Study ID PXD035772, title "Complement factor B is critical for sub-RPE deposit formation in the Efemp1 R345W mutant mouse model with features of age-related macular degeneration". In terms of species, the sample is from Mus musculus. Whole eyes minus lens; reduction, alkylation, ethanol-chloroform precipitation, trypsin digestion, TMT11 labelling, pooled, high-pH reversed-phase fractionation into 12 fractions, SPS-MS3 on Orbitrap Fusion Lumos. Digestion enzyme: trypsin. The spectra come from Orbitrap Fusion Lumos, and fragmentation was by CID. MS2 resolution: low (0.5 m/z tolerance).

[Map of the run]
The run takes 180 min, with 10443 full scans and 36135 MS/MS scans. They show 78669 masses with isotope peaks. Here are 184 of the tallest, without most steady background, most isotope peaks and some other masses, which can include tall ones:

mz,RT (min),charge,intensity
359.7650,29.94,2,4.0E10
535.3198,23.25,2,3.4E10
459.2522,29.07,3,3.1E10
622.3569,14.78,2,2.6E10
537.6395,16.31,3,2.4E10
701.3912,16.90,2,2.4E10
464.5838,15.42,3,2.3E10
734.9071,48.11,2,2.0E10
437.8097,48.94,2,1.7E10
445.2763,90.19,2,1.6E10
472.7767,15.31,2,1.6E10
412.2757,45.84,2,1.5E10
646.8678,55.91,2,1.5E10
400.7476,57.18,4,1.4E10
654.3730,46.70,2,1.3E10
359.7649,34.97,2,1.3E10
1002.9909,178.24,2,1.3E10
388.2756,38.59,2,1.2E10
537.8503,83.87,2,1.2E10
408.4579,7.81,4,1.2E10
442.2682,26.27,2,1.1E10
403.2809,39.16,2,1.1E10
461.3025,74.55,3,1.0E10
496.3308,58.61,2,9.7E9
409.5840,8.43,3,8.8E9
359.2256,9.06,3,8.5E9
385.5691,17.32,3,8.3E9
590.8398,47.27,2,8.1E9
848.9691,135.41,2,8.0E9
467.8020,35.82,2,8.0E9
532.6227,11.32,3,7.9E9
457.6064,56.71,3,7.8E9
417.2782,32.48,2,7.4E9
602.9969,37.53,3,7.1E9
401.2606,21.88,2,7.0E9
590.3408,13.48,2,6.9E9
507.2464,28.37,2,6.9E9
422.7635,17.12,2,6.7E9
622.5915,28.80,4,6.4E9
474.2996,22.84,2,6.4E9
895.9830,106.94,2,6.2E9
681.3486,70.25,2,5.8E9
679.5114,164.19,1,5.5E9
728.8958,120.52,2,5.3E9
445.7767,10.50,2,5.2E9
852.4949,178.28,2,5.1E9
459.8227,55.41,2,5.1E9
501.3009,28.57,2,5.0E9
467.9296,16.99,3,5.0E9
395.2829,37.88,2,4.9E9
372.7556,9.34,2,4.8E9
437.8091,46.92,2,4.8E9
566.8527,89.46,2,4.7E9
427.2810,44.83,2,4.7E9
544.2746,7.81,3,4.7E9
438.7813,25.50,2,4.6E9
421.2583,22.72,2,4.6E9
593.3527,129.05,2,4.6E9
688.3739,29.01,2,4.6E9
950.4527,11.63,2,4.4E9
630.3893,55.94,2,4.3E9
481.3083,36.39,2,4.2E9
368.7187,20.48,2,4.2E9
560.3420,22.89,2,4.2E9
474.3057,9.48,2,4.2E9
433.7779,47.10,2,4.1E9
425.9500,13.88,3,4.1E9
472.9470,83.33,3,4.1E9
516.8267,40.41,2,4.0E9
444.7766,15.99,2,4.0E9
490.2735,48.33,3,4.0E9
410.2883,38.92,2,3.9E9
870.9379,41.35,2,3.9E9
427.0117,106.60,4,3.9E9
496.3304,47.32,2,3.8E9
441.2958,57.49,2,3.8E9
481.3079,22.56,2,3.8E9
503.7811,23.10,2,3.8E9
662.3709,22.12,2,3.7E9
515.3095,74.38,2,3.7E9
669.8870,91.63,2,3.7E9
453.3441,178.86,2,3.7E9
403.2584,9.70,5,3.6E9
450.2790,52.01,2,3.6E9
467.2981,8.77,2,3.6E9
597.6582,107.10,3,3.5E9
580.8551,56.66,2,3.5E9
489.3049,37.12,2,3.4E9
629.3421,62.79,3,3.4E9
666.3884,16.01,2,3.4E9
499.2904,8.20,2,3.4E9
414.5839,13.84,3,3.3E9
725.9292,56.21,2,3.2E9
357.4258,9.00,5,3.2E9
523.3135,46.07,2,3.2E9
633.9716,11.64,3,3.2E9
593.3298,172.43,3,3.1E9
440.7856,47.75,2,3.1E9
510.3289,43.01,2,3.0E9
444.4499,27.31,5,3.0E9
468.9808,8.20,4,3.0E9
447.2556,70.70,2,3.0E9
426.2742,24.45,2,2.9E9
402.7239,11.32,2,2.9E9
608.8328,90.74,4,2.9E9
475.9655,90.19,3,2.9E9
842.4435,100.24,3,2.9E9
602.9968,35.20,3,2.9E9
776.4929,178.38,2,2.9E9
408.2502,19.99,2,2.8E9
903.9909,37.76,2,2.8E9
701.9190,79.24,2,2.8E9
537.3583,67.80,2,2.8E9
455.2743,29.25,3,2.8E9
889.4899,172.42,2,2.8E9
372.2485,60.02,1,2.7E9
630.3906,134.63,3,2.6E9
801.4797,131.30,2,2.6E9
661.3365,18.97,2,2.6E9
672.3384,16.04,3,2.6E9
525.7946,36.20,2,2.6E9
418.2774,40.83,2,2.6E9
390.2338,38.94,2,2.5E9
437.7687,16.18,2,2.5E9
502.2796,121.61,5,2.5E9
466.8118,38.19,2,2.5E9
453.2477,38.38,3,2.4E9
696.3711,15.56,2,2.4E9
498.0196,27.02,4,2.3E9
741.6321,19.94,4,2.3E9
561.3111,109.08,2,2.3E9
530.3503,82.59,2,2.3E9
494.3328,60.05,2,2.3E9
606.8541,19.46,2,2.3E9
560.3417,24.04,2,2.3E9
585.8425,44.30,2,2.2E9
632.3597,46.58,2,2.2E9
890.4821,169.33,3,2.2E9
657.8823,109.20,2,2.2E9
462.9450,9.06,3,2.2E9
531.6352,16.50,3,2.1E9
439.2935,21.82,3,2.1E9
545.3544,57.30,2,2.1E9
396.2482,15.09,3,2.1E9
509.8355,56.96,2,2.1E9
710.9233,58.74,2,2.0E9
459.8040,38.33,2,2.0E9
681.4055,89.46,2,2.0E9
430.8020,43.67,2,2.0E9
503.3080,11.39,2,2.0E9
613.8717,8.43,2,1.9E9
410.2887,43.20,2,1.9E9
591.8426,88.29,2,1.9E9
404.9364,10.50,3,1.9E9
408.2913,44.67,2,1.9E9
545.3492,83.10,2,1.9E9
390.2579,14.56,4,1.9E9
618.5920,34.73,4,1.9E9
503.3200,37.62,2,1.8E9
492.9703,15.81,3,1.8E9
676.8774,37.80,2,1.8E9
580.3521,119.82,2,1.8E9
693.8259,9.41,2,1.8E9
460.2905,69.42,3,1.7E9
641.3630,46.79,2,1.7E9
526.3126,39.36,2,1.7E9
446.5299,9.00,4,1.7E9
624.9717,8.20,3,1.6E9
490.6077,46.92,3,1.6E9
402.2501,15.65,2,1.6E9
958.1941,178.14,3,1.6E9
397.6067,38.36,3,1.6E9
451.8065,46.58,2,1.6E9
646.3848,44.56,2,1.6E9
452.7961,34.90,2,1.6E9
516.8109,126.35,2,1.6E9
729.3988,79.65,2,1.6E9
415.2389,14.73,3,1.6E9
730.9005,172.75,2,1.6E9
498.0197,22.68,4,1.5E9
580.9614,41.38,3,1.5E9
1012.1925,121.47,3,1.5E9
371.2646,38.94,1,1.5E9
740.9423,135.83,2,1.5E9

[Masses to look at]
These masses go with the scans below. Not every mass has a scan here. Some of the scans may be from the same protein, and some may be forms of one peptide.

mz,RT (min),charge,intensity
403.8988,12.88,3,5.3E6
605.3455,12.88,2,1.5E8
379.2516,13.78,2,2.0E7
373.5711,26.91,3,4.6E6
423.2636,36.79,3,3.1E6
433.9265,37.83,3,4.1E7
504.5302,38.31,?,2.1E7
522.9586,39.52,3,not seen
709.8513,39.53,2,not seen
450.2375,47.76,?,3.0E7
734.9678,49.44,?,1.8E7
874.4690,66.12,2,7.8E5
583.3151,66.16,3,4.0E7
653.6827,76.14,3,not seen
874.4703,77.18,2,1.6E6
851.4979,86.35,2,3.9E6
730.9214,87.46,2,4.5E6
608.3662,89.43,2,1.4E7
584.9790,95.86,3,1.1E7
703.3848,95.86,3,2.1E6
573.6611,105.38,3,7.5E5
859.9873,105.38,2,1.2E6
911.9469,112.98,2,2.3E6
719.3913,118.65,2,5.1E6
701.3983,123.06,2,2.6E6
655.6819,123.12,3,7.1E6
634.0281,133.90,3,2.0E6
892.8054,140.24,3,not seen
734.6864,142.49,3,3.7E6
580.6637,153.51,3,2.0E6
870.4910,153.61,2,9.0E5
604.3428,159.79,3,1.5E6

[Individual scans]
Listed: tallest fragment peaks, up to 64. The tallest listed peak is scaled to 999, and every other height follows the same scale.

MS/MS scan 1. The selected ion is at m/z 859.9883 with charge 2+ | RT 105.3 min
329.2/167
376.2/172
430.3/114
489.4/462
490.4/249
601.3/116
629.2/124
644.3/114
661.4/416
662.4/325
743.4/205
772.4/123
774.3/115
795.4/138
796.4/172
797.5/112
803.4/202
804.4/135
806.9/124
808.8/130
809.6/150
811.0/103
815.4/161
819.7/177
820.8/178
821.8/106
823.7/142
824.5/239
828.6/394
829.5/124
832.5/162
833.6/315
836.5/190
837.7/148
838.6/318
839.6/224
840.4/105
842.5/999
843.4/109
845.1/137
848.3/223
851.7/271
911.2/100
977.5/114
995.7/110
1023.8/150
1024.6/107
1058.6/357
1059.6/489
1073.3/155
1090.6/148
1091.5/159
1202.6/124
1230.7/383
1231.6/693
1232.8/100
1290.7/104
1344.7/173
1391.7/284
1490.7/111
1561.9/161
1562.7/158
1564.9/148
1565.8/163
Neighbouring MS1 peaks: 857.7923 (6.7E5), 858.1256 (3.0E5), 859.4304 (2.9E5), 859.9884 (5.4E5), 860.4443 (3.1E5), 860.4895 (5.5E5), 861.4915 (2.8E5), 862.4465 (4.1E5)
Identified fragments: 376.2: y1 +K[TMT6plex] | 489.4: y2 +I | 661.4: y4 +GD | 1090.6: y8 | 329.2: b1 +[TMT6plex]-V | 430.3: b2 +T | 743.4: b5 +AQN | 1058.6: b8 +LSD | 1230.7: b10 +GD | 838.6: b6-H2O | 828.6: a6 | 1202.6: a10
Ranking:
1) [TMT6plex]-VTAQNLSDGDIK[TMT6plex], 0.99
Protein: Coiled-coil and C2 domain-containing protein 2A (Cc2d2a, Q8CFW7)

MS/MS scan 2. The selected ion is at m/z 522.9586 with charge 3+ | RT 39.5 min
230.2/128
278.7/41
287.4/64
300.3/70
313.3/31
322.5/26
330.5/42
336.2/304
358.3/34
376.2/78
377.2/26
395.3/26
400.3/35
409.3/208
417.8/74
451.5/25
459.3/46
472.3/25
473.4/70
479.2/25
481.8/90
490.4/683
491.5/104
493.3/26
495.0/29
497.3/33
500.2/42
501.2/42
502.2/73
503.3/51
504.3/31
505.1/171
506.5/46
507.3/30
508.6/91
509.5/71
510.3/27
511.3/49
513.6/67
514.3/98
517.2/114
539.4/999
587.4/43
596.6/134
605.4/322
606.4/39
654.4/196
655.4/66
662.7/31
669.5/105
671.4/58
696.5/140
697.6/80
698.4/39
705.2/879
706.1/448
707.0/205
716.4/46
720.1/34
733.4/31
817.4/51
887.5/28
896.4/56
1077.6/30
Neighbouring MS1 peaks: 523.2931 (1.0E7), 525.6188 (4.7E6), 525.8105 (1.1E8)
Identified fragments: 376.2: y1 +K[TMT6plex] | 896.4: y5 | 497.3: y6++ +P | 605.4: y8++ +TD | 459.3: b2 +[TMT6plex]-QT | 230.2: b2++ | 671.4: b4 +DP | 336.2: b4++ | 539.4: b7++ +M[Oxidation]IM[Oxidation] | 654.4: b4-NH3 | 596.6: b8++ or y8-H2O++ | 517.2: p-H2O+++ | 377.2: y1 M+1 | 655.4: b4-NH3 M+1
Ranking:
1) [TMT6plex]-QTDPM[Oxidation]IM[Oxidation]LK[TMT6plex], 0.90
Protein: WD40 repeat-containing protein SMU1 (Smu1, Q3UKJ7)

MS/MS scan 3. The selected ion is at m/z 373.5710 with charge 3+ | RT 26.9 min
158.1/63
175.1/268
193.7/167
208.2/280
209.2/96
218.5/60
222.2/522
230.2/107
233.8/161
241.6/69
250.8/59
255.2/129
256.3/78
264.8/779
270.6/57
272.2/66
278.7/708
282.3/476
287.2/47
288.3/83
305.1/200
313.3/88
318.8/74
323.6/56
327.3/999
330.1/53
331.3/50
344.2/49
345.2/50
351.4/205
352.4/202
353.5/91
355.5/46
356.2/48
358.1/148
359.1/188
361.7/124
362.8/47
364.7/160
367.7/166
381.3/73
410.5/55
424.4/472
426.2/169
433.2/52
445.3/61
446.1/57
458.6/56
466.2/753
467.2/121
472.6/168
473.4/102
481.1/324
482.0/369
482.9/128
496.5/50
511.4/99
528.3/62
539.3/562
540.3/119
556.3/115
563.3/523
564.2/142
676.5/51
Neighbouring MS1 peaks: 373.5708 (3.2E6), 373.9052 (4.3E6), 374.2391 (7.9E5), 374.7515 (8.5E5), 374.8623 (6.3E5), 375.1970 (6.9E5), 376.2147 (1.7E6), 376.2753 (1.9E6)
Identified fragments: 175.1: y1 +R | 272.2: y2 +P | 466.2: y4 +PP | 233.8: y4++ | 563.3: y5 +P | 282.3: y5++ | 676.5: y6 +L | 193.7: b1++ +[TMT6plex]-R | 222.2: b2++ +G | 556.3: b3 +L | 278.7: b3++ | 327.3: b4++ +P | 424.4: b6++ +PP | 472.6: b7++ +P | 158.1: y1-NH3 | 255.2: y2-NH3 | 426.2: b2-NH3 | 528.3: a3 | 467.2: y4 M+1 | 564.2: y5 M+1
Ranking:
1) [TMT6plex]-RGLPPPPR, 0.98
Protein: Scaffold attachment factor B1 (Safb, D3YXK2) (or a close relative)

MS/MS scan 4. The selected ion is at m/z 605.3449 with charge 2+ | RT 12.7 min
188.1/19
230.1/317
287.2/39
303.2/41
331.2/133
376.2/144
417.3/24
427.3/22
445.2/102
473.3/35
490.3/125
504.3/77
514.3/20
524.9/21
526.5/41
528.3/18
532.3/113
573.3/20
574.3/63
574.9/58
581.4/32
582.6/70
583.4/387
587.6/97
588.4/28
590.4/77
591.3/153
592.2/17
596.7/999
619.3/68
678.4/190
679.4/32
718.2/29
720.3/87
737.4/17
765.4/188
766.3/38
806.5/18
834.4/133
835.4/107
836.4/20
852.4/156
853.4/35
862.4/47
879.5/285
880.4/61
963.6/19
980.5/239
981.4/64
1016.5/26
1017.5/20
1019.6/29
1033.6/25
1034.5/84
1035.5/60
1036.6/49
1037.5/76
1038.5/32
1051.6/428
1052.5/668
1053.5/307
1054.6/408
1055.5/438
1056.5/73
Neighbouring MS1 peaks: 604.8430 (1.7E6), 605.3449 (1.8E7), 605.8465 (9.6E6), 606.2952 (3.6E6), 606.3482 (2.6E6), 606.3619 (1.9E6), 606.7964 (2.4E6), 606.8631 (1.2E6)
Identified fragments: 376.2: y1 +K[TMT6plex] | 490.3: y2 +N | 591.3: y3 +T | 678.4: y4 +S | 765.4: y5 +S | 879.5: y6 +N | 331.2: b1 +[TMT6plex]-T | 445.2: b2 +N | 532.3: b3 +S | 619.3: b4 +S | 720.3: b5 +T | 834.4: b6 +N | 473.3: y2-NH3 | 573.3: y3-H2O | 574.3: y3-NH3 | 862.4: y6-NH3 | 427.3: b2-H2O | 514.3: b3-H2O | 303.2: a1 | 417.3: a2 | 504.3: a3 | 596.7: p-H2O++ | 592.2: y3 M+1 | 679.4: y4 M+1 | 766.3: y5 M+1 | 880.4: y6 M+1
Ranking:
1) [TMT6plex]-TNSSTNK[TMT6plex], 0.99
Protein: von Willebrand factor A domain-containing protein 5A (Vwa5a, Q99KC8)

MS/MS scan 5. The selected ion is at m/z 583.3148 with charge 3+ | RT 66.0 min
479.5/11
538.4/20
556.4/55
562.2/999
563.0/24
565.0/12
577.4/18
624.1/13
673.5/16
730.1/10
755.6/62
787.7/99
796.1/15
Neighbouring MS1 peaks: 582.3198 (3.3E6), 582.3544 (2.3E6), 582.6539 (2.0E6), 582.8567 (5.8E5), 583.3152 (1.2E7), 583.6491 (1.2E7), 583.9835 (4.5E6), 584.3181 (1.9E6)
Identified fragments: 787.7: b12++
Ranking:
1) [TMT6plex]-DRVALSNM[Oxidation]NVIDR, 0.90
Protein: Puromycin-sensitive aminopeptidase (Npepps, Q11011)

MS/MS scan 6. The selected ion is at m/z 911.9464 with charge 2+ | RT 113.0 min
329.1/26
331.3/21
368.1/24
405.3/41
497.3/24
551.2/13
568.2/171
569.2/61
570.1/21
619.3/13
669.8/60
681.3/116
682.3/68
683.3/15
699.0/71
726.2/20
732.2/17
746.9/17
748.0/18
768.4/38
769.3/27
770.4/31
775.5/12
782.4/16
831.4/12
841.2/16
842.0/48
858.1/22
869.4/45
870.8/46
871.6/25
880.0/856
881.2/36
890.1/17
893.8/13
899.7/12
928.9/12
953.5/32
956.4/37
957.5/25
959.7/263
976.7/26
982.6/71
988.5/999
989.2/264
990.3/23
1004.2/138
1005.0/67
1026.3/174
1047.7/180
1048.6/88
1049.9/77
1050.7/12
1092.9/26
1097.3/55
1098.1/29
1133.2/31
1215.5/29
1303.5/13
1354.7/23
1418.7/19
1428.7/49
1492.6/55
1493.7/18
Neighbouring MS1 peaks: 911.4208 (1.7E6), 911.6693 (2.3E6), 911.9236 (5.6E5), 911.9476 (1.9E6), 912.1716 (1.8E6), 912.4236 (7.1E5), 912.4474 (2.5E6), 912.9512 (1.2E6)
Identified fragments: 405.3: y3 +TER | 619.3: y5 +VD | 1492.6: y12 | 331.3: b1 +[TMT6plex]-T | 1047.7: a7 | 1493.7: y12 M+1
Ranking:
1) [TMT6plex]-TPLQC[Carbamidomethyl]VM[Oxidation]EVDTER, 0.90
Protein: ATP-binding cassette sub-family F member 2 (Abcf2, Q99LE6)

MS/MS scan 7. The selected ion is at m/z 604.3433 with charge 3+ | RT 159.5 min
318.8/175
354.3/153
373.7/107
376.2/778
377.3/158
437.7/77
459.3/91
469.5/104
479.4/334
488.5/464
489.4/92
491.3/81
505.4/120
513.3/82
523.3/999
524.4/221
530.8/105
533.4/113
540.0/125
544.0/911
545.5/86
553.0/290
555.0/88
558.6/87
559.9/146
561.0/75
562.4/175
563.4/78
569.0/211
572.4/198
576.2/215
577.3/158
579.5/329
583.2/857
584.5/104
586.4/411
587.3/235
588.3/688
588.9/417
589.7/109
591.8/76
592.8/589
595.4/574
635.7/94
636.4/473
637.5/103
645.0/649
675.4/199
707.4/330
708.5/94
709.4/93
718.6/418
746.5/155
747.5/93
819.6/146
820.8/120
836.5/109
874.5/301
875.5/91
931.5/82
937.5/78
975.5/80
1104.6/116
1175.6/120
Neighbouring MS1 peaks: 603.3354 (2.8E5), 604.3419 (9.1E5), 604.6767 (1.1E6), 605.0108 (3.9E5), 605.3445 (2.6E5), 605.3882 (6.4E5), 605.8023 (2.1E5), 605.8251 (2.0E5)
Identified fragments: 376.2: y1 +K[TMT6plex] | 523.3: y2 +M[Oxidation] | 636.4: y3 +L | 318.8: y3++ | 707.4: y4 +A | 354.3: y4++ | 836.5: y5 +E | 937.5: y6 +T | 469.5: y6++ | 533.4: y7++ +Q | 569.0: y8++ +A | 562.4: b3 +[TMT6plex]-ANF | 675.4: b4 +L | 746.5: b5 +A | 874.5: b6 +Q | 437.7: b6++ | 975.5: b7 +T | 488.5: b7++ | 1104.6: b8 +E | 553.0: b8++ | 1175.6: b9 +A | 588.3: b9++ | 645.0: b10++ +L | 718.6: b11++ +M[Oxidation] | 559.9: y8-H2O++ | 479.4: b7-H2O++ | 544.0: b8-H2O++ | 579.5: b9-H2O++ | 377.3: y1 M+1 | 524.4: y2 M+1 | 563.4: b3 M+1 | 637.5: y3 M+1 | 708.5: y4 M+1 | 747.5: b5 M+1 | 875.5: b6 M+1
Ranking:
1) [TMT6plex]-ANFLAQTEALM[Oxidation]K[TMT6plex], 0.99
Protein: Glucose-6-phosphate isomerase (Gpi, P06745)

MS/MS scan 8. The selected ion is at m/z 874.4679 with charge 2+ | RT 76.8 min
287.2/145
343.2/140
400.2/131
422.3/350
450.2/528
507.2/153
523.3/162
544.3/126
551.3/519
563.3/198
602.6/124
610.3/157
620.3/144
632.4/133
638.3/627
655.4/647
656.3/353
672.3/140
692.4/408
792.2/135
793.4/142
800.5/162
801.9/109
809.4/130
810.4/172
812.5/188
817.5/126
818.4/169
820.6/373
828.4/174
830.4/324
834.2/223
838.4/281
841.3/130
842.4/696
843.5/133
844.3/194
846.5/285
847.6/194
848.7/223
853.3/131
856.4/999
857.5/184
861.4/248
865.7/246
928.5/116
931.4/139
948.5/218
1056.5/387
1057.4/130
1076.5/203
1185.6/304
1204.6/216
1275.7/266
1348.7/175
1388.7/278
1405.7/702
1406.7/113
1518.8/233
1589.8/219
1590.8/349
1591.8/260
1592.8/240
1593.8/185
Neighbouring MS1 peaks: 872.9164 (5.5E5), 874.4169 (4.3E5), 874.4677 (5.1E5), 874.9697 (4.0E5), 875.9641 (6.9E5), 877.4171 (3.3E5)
Identified fragments: 544.3: y5 | 672.3: y6 +Q | 800.5: y7 +Q | 928.5: y8 +Q | 1056.5: y9 +Q | 1185.6: y10 +E | 1348.7: y11 +Y | 1405.7: y12 +G | 400.2: b2 +[TMT6plex]-LG | 563.3: b3 +Y | 692.4: b4 +E | 820.6: b5 +Q | 948.5: b6 +Q | 1076.5: b7 +Q | 1204.6: b8 +Q | 1275.7: b9 +A | 1388.7: b10 +L | 655.4: y6-NH3 | 931.4: b6-NH3 | 343.2: b1 or y3-NH3 | 865.7: p-H2O++ | 656.3: y6-NH3 M+1 | 1057.4: y9 M+1 | 1406.7: y12 M+1
Ranking:
1) [TMT6plex]-LGYEQQQQALQGR, 0.99
Protein: Retinoic acid-induced protein 1 (Rai1, Q61818)

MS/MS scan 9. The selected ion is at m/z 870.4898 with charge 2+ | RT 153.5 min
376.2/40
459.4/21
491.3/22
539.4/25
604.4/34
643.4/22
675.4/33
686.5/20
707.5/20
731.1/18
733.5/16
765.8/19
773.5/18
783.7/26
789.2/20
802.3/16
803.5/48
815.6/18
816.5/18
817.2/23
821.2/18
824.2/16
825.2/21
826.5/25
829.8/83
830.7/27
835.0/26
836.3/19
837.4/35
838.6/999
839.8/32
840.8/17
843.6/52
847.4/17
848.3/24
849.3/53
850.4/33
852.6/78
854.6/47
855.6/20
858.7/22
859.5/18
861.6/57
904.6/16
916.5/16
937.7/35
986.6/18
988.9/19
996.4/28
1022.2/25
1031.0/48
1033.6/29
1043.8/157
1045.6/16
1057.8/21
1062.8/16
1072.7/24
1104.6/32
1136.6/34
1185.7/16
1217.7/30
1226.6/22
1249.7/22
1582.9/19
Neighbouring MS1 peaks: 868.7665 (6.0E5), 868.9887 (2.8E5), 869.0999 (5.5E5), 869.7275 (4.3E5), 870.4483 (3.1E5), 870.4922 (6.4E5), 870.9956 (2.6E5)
Against scan 7, this peptide measures about 71.04 Da lighter. Shared peaks include scan 7's y1, y4 and y6. Moved by the same mass: that scan's b3 to 491.3 (b2 here), b4 to 604.4 (b3 here), b5 to 675.4 (b4 here), b6 to 803.5 (b5 here), b8 to 1033.6 (b7 here).
Identified fragments: 376.2: y1 +K[TMT6plex] | 707.5: y4 +ALM[Oxidation] | 937.7: y6 +TE | 1136.6: y8 +AQ | 1249.7: y9 +L | 491.3: b2 +[TMT6plex]-NF | 604.4: b3 +L | 675.4: b4 +A | 803.5: b5 +Q | 1033.6: b7 +TE | 1104.6: b8 +A | 1217.7: b9 +L | 861.6: p-H2O++
Ranking:
1) [TMT6plex]-NFLAQTEALM[Oxidation]K[TMT6plex], 0.90
Protein: Glucose-6-phosphate isomerase (Gpi, P06745)

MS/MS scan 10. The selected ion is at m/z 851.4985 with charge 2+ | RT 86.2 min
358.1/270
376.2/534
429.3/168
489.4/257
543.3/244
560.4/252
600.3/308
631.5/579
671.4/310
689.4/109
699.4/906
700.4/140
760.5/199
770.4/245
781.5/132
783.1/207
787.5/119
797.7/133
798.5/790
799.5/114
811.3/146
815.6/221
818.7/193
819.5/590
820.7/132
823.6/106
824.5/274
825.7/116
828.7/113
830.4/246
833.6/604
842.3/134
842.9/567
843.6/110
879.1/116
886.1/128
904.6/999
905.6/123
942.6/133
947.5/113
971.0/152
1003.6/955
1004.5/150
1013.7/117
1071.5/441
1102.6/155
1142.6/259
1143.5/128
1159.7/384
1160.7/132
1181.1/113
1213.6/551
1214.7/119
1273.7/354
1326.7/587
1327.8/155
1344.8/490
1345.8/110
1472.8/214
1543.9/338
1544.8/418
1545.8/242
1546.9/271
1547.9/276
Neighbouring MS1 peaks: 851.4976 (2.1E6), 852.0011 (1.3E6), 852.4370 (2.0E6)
Identified fragments: 376.2: y1 +K[TMT6plex] | 489.4: y2 +I | 560.4: y3 +A | 631.5: y4 +A | 760.5: y5 +E | 904.6: y7 +GS | 1003.6: y8 +V | 1102.6: y9 +V | 1159.7: y10 +G | 1273.7: y11 +N | 1344.8: y12 +A | 429.3: b2 +[TMT6plex]-QA | 543.3: b3 +N | 600.3: b4 +G | 699.4: b5 +V | 798.5: b6 +V | 942.6: b8 +GS | 1071.5: b9 +E | 1142.6: b10 +A | 1213.6: b11 +A | 1326.7: b12 +I | 781.5: b6-NH3 | 671.4: a5 | 842.9: p-H2O++ | 700.4: b5 M+1 | 799.5: b6 M+1 | 905.6: y7 M+1 | 1004.5: y8 M+1 | 1143.5: b10 M+1 | 1160.7: y10 M+1 | 1214.7: b11 M+1 | 1345.8: y12 M+1
Ranking:
1) [TMT6plex]-QANGVVGSEAAIK[TMT6plex], 0.99
Protein: Translocation protein SEC63 homolog (Sec63, Q8VHE0)

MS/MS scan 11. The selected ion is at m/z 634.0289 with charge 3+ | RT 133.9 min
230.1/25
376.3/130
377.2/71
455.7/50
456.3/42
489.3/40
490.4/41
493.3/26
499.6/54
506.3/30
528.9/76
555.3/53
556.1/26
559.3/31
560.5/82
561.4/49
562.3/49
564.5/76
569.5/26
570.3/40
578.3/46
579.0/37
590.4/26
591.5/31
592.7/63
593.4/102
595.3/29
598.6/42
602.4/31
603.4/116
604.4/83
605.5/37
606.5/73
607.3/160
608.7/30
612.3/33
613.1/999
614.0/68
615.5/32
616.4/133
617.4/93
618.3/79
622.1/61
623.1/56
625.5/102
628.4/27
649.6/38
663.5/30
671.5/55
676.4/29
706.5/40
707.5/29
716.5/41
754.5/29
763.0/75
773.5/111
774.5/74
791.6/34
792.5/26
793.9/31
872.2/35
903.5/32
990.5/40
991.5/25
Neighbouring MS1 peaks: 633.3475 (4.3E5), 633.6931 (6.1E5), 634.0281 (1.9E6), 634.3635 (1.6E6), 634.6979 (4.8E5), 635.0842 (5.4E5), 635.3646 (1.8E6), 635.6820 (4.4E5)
Identified fragments: 376.3: y1 +K[TMT6plex] | 489.3: y2 +L | 603.4: y3 +N | 716.5: y4 +L | 773.5: y5 +G | 613.1: y9++ | 676.4: b4 | 903.5: b6 +NI | 990.5: b7 +S | 991.5: b7 M+1
Ranking:
1) [TMT6plex]-M[Oxidation]IADNISHGLNLK[TMT6plex], 0.99
Protein: AMP deaminase 1 (Ampd1, Q3V1D3)

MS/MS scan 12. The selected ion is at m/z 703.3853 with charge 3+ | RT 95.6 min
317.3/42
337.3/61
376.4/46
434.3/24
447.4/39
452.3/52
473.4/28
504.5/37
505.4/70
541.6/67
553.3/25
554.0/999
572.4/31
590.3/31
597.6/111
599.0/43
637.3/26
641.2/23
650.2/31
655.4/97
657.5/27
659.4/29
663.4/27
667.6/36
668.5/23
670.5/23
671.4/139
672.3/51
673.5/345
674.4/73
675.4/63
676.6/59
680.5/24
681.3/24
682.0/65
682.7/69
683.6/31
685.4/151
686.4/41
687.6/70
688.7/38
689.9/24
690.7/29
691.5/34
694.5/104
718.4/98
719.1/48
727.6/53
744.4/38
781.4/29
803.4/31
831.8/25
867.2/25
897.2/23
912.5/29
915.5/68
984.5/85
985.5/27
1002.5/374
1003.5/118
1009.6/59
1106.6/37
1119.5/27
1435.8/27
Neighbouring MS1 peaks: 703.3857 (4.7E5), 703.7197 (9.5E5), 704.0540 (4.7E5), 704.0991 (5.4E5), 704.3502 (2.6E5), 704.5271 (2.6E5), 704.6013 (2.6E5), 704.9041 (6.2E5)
Identified fragments: 376.4: y1 +K[TMT6plex] | 447.4: y2 +A | 673.5: y4 +PE | 744.4: y5 +A | 912.5: y7 +PA | 1009.6: y8 +P | 505.4: y8++ | 1106.6: y9 +P | 554.0: y9++ | 597.6: y10++ +S | 317.3: b1 +[TMT6plex]-S | 655.4: b5 | 915.5: b7 +PY | 1002.5: b8 +S | 599.0: b10++ +PP | 1435.8: b13 +PAA | 984.5: b8-H2O | 718.4: b13++ or y12-H2O++ | 674.4: y4 M+1 | 985.5: b8-H2O M+1 | 1003.5: b8 M+1
Ranking:
1) [TMT6plex]-SPGPSPYSPPPAAPEAK[TMT6plex], 0.99
Protein: Proline-rich protein 33 (Prr33, Q8C494)

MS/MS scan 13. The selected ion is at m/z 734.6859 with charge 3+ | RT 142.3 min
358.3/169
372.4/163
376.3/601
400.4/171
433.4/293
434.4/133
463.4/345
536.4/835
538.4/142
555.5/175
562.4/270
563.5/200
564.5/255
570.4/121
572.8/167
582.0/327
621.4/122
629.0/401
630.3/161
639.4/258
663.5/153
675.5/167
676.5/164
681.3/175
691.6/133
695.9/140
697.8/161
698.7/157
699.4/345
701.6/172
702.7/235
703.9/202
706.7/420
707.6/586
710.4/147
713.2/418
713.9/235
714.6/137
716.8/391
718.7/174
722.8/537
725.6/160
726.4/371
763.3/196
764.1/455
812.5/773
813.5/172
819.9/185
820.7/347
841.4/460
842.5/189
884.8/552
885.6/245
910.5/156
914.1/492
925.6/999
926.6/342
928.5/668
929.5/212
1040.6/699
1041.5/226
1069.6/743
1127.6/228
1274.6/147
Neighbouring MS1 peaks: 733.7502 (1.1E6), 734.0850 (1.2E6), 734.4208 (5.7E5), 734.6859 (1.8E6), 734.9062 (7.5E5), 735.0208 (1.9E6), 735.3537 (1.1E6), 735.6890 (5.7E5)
Identified fragments: 376.3: y1 +K[TMT6plex] | 536.4: y2 +C[Carbamidomethyl] | 726.4: y3 +W[Trp->Kynurenin] | 841.4: y4 +D | 928.5: y5 +S | 538.4: y6++ +M[Oxidation] | 582.0: y7++ +S | 639.4: y8++ +D | 695.9: y9++ +L | 358.3: b1 +[TMT6plex]-Q | 570.4: b3 +PD | 699.4: b4 +E | 812.5: b5 +L | 925.6: b6 +L | 1040.6: b7 +D | 1127.6: b8 +S | 564.5: b8++ | 1274.6: b9 +M[Oxidation] | 914.1: b13++ | 910.5: y5-H2O | 555.5: b8-H2O++ | 629.0: b9-H2O++ | 813.5: b5 M+1 | 842.5: y4 M+1 | 926.6: b6 M+1 | 929.5: y5 M+1 | 1041.5: b7 M+1
Ranking:
1) [TMT6plex]-QPDELLDSM[Oxidation]SDW[Trp->Kynurenin]C[Carbamidomethyl]K[TMT6plex], 0.90
Protein: Oligoribonuclease, mitochondrial (Rexo2, Q9D8S4)

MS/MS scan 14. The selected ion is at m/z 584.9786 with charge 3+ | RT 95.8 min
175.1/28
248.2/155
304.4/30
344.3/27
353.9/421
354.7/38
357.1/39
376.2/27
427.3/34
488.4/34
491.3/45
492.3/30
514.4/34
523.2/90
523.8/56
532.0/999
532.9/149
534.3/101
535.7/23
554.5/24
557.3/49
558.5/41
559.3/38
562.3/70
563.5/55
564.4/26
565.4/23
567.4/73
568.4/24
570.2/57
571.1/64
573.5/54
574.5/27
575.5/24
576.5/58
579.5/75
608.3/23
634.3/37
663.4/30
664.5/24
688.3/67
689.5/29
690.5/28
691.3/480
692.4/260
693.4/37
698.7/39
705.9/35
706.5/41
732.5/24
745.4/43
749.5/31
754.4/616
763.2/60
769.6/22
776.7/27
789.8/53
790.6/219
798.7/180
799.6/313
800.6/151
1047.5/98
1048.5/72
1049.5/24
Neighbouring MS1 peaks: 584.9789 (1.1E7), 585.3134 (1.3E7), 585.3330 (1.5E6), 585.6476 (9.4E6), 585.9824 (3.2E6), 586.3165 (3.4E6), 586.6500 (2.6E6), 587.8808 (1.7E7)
Identified fragments: 175.1: y1 +R | 706.5: y5 | 353.9: y5++ | 532.0: y9++ | 344.3: b1 +[TMT6plex]-N | 491.3: b2 +F | 562.3: b3 +A | 691.3: b4 +E | 1047.5: b8 | 427.3: y3-NH3 | 534.3: a3 | 523.2: y9-H2O++ or y9-NH3++ | 692.4: b4 M+1 | 1048.5: b8 M+1
Ranking:
1) [TMT6plex]-NFAEPGSDVYLRR, 0.99
Protein: Glycogen debranching enzyme (Agl, F8VPN4)

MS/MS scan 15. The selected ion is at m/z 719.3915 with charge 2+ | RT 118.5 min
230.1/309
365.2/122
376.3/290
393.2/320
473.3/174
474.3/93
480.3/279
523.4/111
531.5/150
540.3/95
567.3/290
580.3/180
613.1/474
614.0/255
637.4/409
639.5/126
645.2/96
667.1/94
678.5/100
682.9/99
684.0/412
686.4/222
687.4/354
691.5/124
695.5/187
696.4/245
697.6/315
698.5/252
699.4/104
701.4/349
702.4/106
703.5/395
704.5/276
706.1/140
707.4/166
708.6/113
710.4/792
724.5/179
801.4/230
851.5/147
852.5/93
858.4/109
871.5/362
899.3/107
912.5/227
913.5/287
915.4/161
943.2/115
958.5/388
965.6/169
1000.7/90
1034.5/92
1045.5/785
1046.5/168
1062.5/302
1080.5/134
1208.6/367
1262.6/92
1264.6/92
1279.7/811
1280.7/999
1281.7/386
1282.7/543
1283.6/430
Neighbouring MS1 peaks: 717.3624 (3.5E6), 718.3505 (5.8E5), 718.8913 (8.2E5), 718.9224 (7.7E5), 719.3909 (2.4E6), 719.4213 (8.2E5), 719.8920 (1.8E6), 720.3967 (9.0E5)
Identified fragments: 376.3: y1 +K[TMT6plex] | 523.4: y2 +F | 580.3: y3 +G | 637.4: y4 +G | 724.5: y5 +S | 871.5: y6 +F | 958.5: y7 +S | 1045.5: y8 +S | 393.2: b1 +[TMT6plex]-Y | 480.3: b2 +S | 567.3: b3 +S | 801.4: b5 +FS | 858.4: b6 +G | 915.4: b7 +G | 1062.5: b8 +F | 707.4: y5-NH3 | 696.4: b4-H2O | 365.2: a1 | 686.4: a4 | 1034.5: a8 | 710.4: p-H2O++ | 1046.5: y8 M+1
Ranking:
1) [TMT6plex]-YSSFSGGFK[TMT6plex], 0.99
Protein: von Willebrand factor A domain-containing protein 5A (Vwa5a, Q99KC8)

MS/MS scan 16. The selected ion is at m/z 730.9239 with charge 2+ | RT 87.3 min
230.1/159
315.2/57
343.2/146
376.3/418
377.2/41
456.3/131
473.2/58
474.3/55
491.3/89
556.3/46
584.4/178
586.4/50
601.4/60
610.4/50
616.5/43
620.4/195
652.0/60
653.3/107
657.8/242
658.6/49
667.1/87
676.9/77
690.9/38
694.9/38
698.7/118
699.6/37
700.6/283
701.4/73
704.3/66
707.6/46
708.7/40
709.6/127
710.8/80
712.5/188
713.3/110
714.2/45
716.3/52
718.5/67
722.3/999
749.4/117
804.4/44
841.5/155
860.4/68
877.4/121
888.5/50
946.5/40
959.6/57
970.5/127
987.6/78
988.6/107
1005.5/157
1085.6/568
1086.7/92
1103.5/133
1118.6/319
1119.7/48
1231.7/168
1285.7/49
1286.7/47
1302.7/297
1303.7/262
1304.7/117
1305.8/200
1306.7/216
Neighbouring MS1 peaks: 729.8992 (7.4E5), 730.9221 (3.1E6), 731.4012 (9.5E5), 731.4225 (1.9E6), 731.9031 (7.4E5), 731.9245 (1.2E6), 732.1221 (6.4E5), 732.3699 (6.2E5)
Identified fragments: 376.3: y1 +K[TMT6plex] | 491.3: y2 +D | 620.4: y3 +E | 749.4: y4 +E | 877.4: y5 +Q | 1005.5: y6 +Q | 1118.6: y7 +L | 343.2: b1 +[TMT6plex]-L | 456.3: b2 +L | 584.4: b3 +Q | 712.5: b4 +Q | 841.5: b5 +E | 970.5: b6 +E | 1085.6: b7 +D | 473.2: y2-H2O | 860.4: y5-NH3 | 987.6: y6-H2O | 988.6: y6-NH3 | 315.2: a1 | 556.3: a3 | 722.3: p-H2O++ | 377.2: y1 M+1 | 713.3: b4 M+1 | 1086.7: b7 M+1 | 1119.7: y7 M+1
Ranking:
1) [TMT6plex]-LLQQEEDK[TMT6plex], 0.99
Protein: Cytoplasmic dynein 2 heavy chain 1 (Dync2h1, Q45VK7)

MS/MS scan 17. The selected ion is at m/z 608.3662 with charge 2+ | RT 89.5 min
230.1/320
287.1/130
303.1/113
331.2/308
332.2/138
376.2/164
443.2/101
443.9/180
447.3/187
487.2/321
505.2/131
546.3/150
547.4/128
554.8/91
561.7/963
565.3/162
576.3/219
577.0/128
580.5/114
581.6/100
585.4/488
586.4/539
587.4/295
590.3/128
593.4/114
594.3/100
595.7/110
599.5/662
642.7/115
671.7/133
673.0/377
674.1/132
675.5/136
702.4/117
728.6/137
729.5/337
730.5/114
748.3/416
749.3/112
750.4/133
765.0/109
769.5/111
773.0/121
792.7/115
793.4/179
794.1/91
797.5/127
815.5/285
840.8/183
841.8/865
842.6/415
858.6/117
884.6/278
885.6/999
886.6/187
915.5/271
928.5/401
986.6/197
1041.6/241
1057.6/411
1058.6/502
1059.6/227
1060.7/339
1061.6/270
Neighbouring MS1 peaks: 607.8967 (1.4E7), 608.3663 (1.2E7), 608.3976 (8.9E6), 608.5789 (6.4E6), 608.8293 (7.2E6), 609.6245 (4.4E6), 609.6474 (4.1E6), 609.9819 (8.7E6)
Identified fragments: 729.5: y6 | 858.6: y7 +E | 915.5: y8 +G | 487.2: b3 +[TMT6plex]-AGE | 702.4: b5 +QS | 815.5: b6 +I | 928.5: b7 +L | 1041.6: b8 +L | 797.5: b6-H2O | 599.5: p-H2O++ | 730.5: y6 M+1
Ranking:
1) [TMT6plex]-AGEQSILLR, 0.99
Protein: Cytoplasmic dynein 2 heavy chain 1 (Dync2h1, Q45VK7)

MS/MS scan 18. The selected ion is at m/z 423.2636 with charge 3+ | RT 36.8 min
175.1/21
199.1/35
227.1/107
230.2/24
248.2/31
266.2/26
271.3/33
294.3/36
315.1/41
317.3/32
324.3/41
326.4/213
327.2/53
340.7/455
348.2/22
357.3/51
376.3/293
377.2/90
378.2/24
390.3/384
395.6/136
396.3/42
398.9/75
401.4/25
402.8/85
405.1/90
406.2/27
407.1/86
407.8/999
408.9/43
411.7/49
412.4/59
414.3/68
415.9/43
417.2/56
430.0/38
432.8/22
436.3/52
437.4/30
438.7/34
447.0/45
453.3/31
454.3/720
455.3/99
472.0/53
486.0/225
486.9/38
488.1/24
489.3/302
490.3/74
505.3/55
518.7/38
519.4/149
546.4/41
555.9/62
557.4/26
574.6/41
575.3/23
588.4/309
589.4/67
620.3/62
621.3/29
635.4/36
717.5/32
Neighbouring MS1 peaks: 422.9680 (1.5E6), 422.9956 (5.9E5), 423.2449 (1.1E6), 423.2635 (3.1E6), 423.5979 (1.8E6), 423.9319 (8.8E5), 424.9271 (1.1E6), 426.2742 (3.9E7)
Identified fragments: 376.3: y1 +K[TMT6plex] | 489.3: y2 +I | 588.4: y3 +V | 717.5: y4 +E | 407.8: y5++ +P | 317.3: b1 +[TMT6plex]-S | 454.3: b2 +H | 340.7: b4++ +PE | 390.3: b5++ +V | 377.2: y1 M+1 | 455.3: b2 M+1 | 490.3: y2 M+1 | 589.4: y3 M+1
Ranking:
1) [TMT6plex]-SHPEVIK[TMT6plex], 0.99
Protein: Tudor domain-containing protein 7 (Tdrd7, Q8K1H1)

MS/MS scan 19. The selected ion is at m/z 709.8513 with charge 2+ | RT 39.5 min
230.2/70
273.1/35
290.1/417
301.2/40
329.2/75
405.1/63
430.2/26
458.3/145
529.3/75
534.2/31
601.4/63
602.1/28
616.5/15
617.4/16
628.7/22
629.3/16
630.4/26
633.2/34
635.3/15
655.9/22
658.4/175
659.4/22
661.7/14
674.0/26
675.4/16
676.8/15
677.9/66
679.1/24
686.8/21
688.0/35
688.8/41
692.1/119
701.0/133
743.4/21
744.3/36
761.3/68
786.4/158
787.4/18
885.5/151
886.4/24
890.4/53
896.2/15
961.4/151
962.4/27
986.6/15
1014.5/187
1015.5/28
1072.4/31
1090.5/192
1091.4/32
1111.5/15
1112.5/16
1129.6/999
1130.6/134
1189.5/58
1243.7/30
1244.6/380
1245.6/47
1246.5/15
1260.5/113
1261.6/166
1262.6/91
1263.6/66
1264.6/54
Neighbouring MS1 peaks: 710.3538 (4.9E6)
Identified fragments: 290.1: y2 +DR | 405.1: y3 +D | 534.2: y4 +E | 633.2: y5 +V | 761.3: y6 +Q | 890.4: y7 +E | 961.4: y8 +A | 1090.5: y9 +E | 329.2: b1 +[TMT6plex]-V | 458.3: b2 +E | 529.3: b3 +A | 658.4: b4 +E | 786.4: b5 +Q | 885.5: b6 +V | 1014.5: b7 +E | 1129.6: b8 +D | 1244.6: b9 +D | 273.1: y2-NH3 | 743.4: y6-H2O | 744.3: y6-NH3 | 1072.4: y9-H2O | 1111.5: b8-H2O | 1112.5: b8-NH3 | 301.2: a1 | 430.2: a2 | 630.4: a4 | 701.0: p-H2O++ | 659.4: b4 M+1 | 787.4: b5 M+1 | 886.4: b6 M+1 | 962.4: y8 M+1 | 1015.5: b7 M+1 | 1091.4: y9 M+1 | 1130.6: b8 M+1 | 1245.6: b9 M+1
Ranking:
1) [TMT6plex]-VEAEQVEDDR, 0.99
Protein: Puromycin-sensitive aminopeptidase (Npepps, Q11011)

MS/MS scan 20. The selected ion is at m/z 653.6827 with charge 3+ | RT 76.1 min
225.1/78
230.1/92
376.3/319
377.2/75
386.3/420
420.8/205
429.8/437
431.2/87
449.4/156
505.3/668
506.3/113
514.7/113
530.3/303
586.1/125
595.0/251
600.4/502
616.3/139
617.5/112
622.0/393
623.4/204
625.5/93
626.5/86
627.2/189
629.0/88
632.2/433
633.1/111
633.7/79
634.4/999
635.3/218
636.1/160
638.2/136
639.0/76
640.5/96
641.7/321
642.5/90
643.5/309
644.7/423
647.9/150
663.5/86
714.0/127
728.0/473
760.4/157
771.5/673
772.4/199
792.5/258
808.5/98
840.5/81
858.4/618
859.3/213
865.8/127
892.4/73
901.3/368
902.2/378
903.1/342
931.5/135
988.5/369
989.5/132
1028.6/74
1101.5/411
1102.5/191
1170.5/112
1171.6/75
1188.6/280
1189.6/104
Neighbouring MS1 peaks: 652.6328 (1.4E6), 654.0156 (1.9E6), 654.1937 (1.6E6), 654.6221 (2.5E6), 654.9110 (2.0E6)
Identified fragments: 376.3: y1 +K[TMT6plex] | 505.3: y2 +E | 634.4: y3 +E | 858.4: y5 +SH | 429.8: y5++ | 1028.6: y7 +GI | 514.7: y7++ | 808.5: y12++ | 431.2: b2 +[TMT6plex]-NS | 530.3: b3 +V | 643.5: b4 +L | 931.5: b6 +QC[Carbamidomethyl] | 988.5: b7 +G | 1101.5: b8 +I | 663.5: b10++ +SH | 728.0: b11++ +E | 792.5: b12++ +E | 616.3: y3-H2O | 840.5: y5-H2O | 386.3: y4++ or b5++ | 595.0: y8++ or b9++ | 771.5: b5 or y4 | 1188.6: y8 or b9 | 647.9: p-H2O+++ | 377.2: y1 M+1 | 506.3: y2 M+1 | 635.3: y3 M+1 | 859.3: y5 M+1 | 989.5: b7 M+1 | 1102.5: b8 M+1
Ranking:
1) [TMT6plex]-NSVLQC[Carbamidomethyl]GISHEEK[TMT6plex], 0.99
Protein: AMP deaminase 1 (Ampd1, Q3V1D3)

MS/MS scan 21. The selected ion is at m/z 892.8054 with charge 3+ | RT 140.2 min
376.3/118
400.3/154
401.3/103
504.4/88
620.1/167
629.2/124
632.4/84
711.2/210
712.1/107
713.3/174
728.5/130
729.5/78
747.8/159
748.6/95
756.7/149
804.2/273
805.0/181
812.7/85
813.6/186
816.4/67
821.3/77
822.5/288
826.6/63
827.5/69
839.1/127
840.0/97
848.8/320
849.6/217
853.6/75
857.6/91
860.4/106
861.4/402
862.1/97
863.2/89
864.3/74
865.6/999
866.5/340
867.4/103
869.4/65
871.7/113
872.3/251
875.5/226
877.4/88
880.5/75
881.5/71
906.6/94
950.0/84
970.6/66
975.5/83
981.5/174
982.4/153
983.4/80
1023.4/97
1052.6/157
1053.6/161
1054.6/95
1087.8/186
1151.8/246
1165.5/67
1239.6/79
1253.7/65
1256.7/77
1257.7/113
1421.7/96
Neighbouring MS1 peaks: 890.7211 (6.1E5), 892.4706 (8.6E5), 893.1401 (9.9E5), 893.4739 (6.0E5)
Identified fragments: 376.3: y1 +K[TMT6plex] | 504.4: y2 +Q | 632.4: y3 +Q | 981.5: y6 +DSM[Oxidation] | 1052.6: y7 +A | 1165.5: y8 +L | 711.2: y11++ +PAS | 826.6: y14++ +SGS | 975.5: y17++ +PTV | 728.5: b4 | 1256.7: b10 | 629.2: b10++ | 713.3: b12++ +PA | 756.7: b13++ +S | 848.8: b15++ +LA | 1023.4: b18++ +DSM[Oxidation] | 620.1: b10-H2O++ | 804.2: b14-H2O++ | 729.5: b4 M+1
Ranking:
1) [TMT6plex]-LTHFPTVSGSPASLADSM[Oxidation]QQK[TMT6plex], 0.99
Protein: Histocompatibility 13 (H13, A3KGR9)

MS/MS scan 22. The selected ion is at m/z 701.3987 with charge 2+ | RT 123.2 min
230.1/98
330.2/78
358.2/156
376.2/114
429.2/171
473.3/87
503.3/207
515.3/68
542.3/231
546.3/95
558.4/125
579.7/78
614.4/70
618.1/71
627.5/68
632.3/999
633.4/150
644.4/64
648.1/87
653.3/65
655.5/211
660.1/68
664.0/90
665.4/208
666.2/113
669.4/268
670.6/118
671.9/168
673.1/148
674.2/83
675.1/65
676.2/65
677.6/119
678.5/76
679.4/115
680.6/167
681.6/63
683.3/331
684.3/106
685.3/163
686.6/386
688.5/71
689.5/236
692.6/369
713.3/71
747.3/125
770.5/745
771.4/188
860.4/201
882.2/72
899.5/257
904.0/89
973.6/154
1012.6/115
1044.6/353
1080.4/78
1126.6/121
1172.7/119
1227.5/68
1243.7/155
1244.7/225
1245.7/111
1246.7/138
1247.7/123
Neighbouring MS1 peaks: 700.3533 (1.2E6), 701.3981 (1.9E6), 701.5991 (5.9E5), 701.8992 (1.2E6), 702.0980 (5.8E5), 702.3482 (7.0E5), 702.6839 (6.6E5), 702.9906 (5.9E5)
Identified fragments: 503.3: y4 | 632.3: y5 +E | 747.3: y6 +D | 860.4: y7 +I | 973.6: y8 +L | 1044.6: y9 +A | 358.2: b1 +[TMT6plex]-Q | 429.2: b2 +A | 542.3: b3 +L | 655.5: b4 +I | 770.5: b5 +D | 899.5: b6 +E | 1012.6: b7 +L | 1126.6: b8 +N | 1227.5: b9 +T | 614.4: y5-H2O | 330.2: a1 | 627.5: a4 | 692.6: p-H2O++ | 633.4: y5 M+1 | 771.4: b5 M+1
Ranking:
1) [TMT6plex]-QALIDELNTR, 0.99
Protein: A-kinase anchor protein 9 (Akap9, Q70FJ1)

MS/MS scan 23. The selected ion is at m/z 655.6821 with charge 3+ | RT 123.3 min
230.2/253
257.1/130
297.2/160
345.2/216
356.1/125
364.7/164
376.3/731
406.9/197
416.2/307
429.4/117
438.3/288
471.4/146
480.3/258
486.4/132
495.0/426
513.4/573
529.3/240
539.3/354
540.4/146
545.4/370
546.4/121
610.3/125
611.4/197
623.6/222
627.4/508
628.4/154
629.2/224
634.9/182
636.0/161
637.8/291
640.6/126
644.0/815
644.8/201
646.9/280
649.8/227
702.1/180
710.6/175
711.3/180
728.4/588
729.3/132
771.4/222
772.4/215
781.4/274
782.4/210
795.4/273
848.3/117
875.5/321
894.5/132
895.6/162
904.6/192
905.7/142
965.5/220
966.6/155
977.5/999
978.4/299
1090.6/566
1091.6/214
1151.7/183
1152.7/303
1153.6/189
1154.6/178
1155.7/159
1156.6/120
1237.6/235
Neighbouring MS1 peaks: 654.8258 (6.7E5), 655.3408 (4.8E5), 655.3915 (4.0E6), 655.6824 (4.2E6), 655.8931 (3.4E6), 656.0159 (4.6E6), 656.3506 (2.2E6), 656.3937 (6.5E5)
Identified fragments: 376.3: y1 +K[TMT6plex] | 513.4: y2 +H | 627.4: y3 +N | 728.4: y4 +T | 364.7: y4++ | 875.5: y5 +F | 438.3: y5++ | 495.0: y6++ +L | 545.4: b3 +[TMT6plex]-SLD | 977.5: b7 | 1090.6: b8 +L | 1237.6: b9 +F | 795.4: b12++ +TNH | 480.3: b7-H2O++ | 711.3: y10++ or y4-NH3 | 649.8: p-H2O+++ | 546.4: b3 M+1 | 628.4: y3 M+1 | 729.3: y4 M+1 | 978.4: b7 M+1 | 1091.6: b8 M+1
Ranking:
1) [TMT6plex]-SLDDSTELFTNHK[TMT6plex], 0.99
Protein: Protein PTHB1 (Bbs9, Q811G0)

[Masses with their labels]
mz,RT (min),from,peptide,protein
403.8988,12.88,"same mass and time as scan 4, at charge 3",[TMT6plex]-TNSSTNK[TMT6plex],Vwa5a
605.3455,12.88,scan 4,[TMT6plex]-TNSSTNK[TMT6plex],Vwa5a
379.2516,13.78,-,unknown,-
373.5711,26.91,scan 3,[TMT6plex]-RGLPPPPR,Safb (or a close relative)
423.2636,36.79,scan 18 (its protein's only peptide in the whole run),[TMT6plex]-SHPEVIK[TMT6plex],Tdrd7 (rests on one peptide)
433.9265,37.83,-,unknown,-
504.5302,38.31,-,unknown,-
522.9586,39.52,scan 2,[TMT6plex]-QTDPM[Oxidation]IM[Oxidation]LK[TMT6plex],Smu1
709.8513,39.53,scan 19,[TMT6plex]-VEAEQVEDDR,Npepps
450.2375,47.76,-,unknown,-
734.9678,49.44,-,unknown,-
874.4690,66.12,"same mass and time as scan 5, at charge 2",[TMT6plex]-DRVALSNM[Oxidation]NVIDR,Npepps
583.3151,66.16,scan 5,[TMT6plex]-DRVALSNM[Oxidation]NVIDR,Npepps
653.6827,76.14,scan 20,[TMT6plex]-NSVLQC[Carbamidomethyl]GISHEEK[TMT6plex],Ampd1
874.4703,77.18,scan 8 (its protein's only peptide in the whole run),[TMT6plex]-LGYEQQQQALQGR,Rai1 (rests on one peptide)
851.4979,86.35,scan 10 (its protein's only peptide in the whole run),[TMT6plex]-QANGVVGSEAAIK[TMT6plex],Sec63 (rests on one peptide)
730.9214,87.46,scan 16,[TMT6plex]-LLQQEEDK[TMT6plex],Dync2h1
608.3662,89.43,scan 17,[TMT6plex]-AGEQSILLR,Dync2h1
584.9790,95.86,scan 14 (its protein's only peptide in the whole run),[TMT6plex]-NFAEPGSDVYLRR,Agl (rests on one peptide)
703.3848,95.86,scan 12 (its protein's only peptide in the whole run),[TMT6plex]-SPGPSPYSPPPAAPEAK[TMT6plex],Prr33 (rests on one peptide)
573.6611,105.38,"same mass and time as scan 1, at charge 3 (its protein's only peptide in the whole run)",[TMT6plex]-VTAQNLSDGDIK[TMT6plex],Cc2d2a (rests on one peptide)
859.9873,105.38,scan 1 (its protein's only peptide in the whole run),[TMT6plex]-VTAQNLSDGDIK[TMT6plex],Cc2d2a (rests on one peptide)
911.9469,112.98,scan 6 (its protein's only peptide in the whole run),[TMT6plex]-TPLQC[Carbamidomethyl]VM[Oxidation]EVDTER,Abcf2 (rests on one peptide)
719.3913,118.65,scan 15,[TMT6plex]-YSSFSGGFK[TMT6plex],Vwa5a
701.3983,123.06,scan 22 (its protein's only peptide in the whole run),[TMT6plex]-QALIDELNTR,Akap9 (rests on one peptide)
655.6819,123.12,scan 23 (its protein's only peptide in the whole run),[TMT6plex]-SLDDSTELFTNHK[TMT6plex],Bbs9 (rests on one peptide)
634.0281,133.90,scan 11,[TMT6plex]-M[Oxidation]IADNISHGLNLK[TMT6plex],Ampd1
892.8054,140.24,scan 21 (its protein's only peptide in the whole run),[TMT6plex]-LTHFPTVSGSPASLADSM[Oxidation]QQK[TMT6plex],H13 (rests on one peptide)
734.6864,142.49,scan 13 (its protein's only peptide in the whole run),[TMT6plex]-QPDELLDSM[Oxidation]SDW[Trp->Kynurenin]C[Carbamidomethyl]K[TMT6plex],Rexo2 (rests on one peptide)
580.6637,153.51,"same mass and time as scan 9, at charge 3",[TMT6plex]-NFLAQTEALM[Oxidation]K[TMT6plex],Gpi
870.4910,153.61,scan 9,[TMT6plex]-NFLAQTEALM[Oxidation]K[TMT6plex],Gpi
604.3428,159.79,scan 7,[TMT6plex]-ANFLAQTEALM[Oxidation]K[TMT6plex],Gpi

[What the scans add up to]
- Scans 4 and 15: 2 peptides of von Willebrand factor A domain-containing protein 5A (Vwa5a, Q99KC8). These scans cover residues 622-630 and 667-673 of its 793 residues.
- Scans 5 and 19: 2 peptides of Puromycin-sensitive aminopeptidase (Npepps, Q11011). These scans cover residues 210-222 and 509-518 of its 920 residues.
- Scans 7 and 9: 2 peptides of Glucose-6-phosphate isomerase (Gpi, P06745). These scans cover residues 427-438 of its 558 residues.
- Scans 11 and 20: 2 peptides of AMP deaminase 1 (Ampd1, Q3V1D3). These scans cover residues 585-597 and 683-695 of its 745 residues.
- Scans 16 and 17: 2 peptides of Cytoplasmic dynein 2 heavy chain 1 (Dync2h1, Q45VK7). These scans cover residues 2917-2925 and 3421-3428 of its 4306 residues.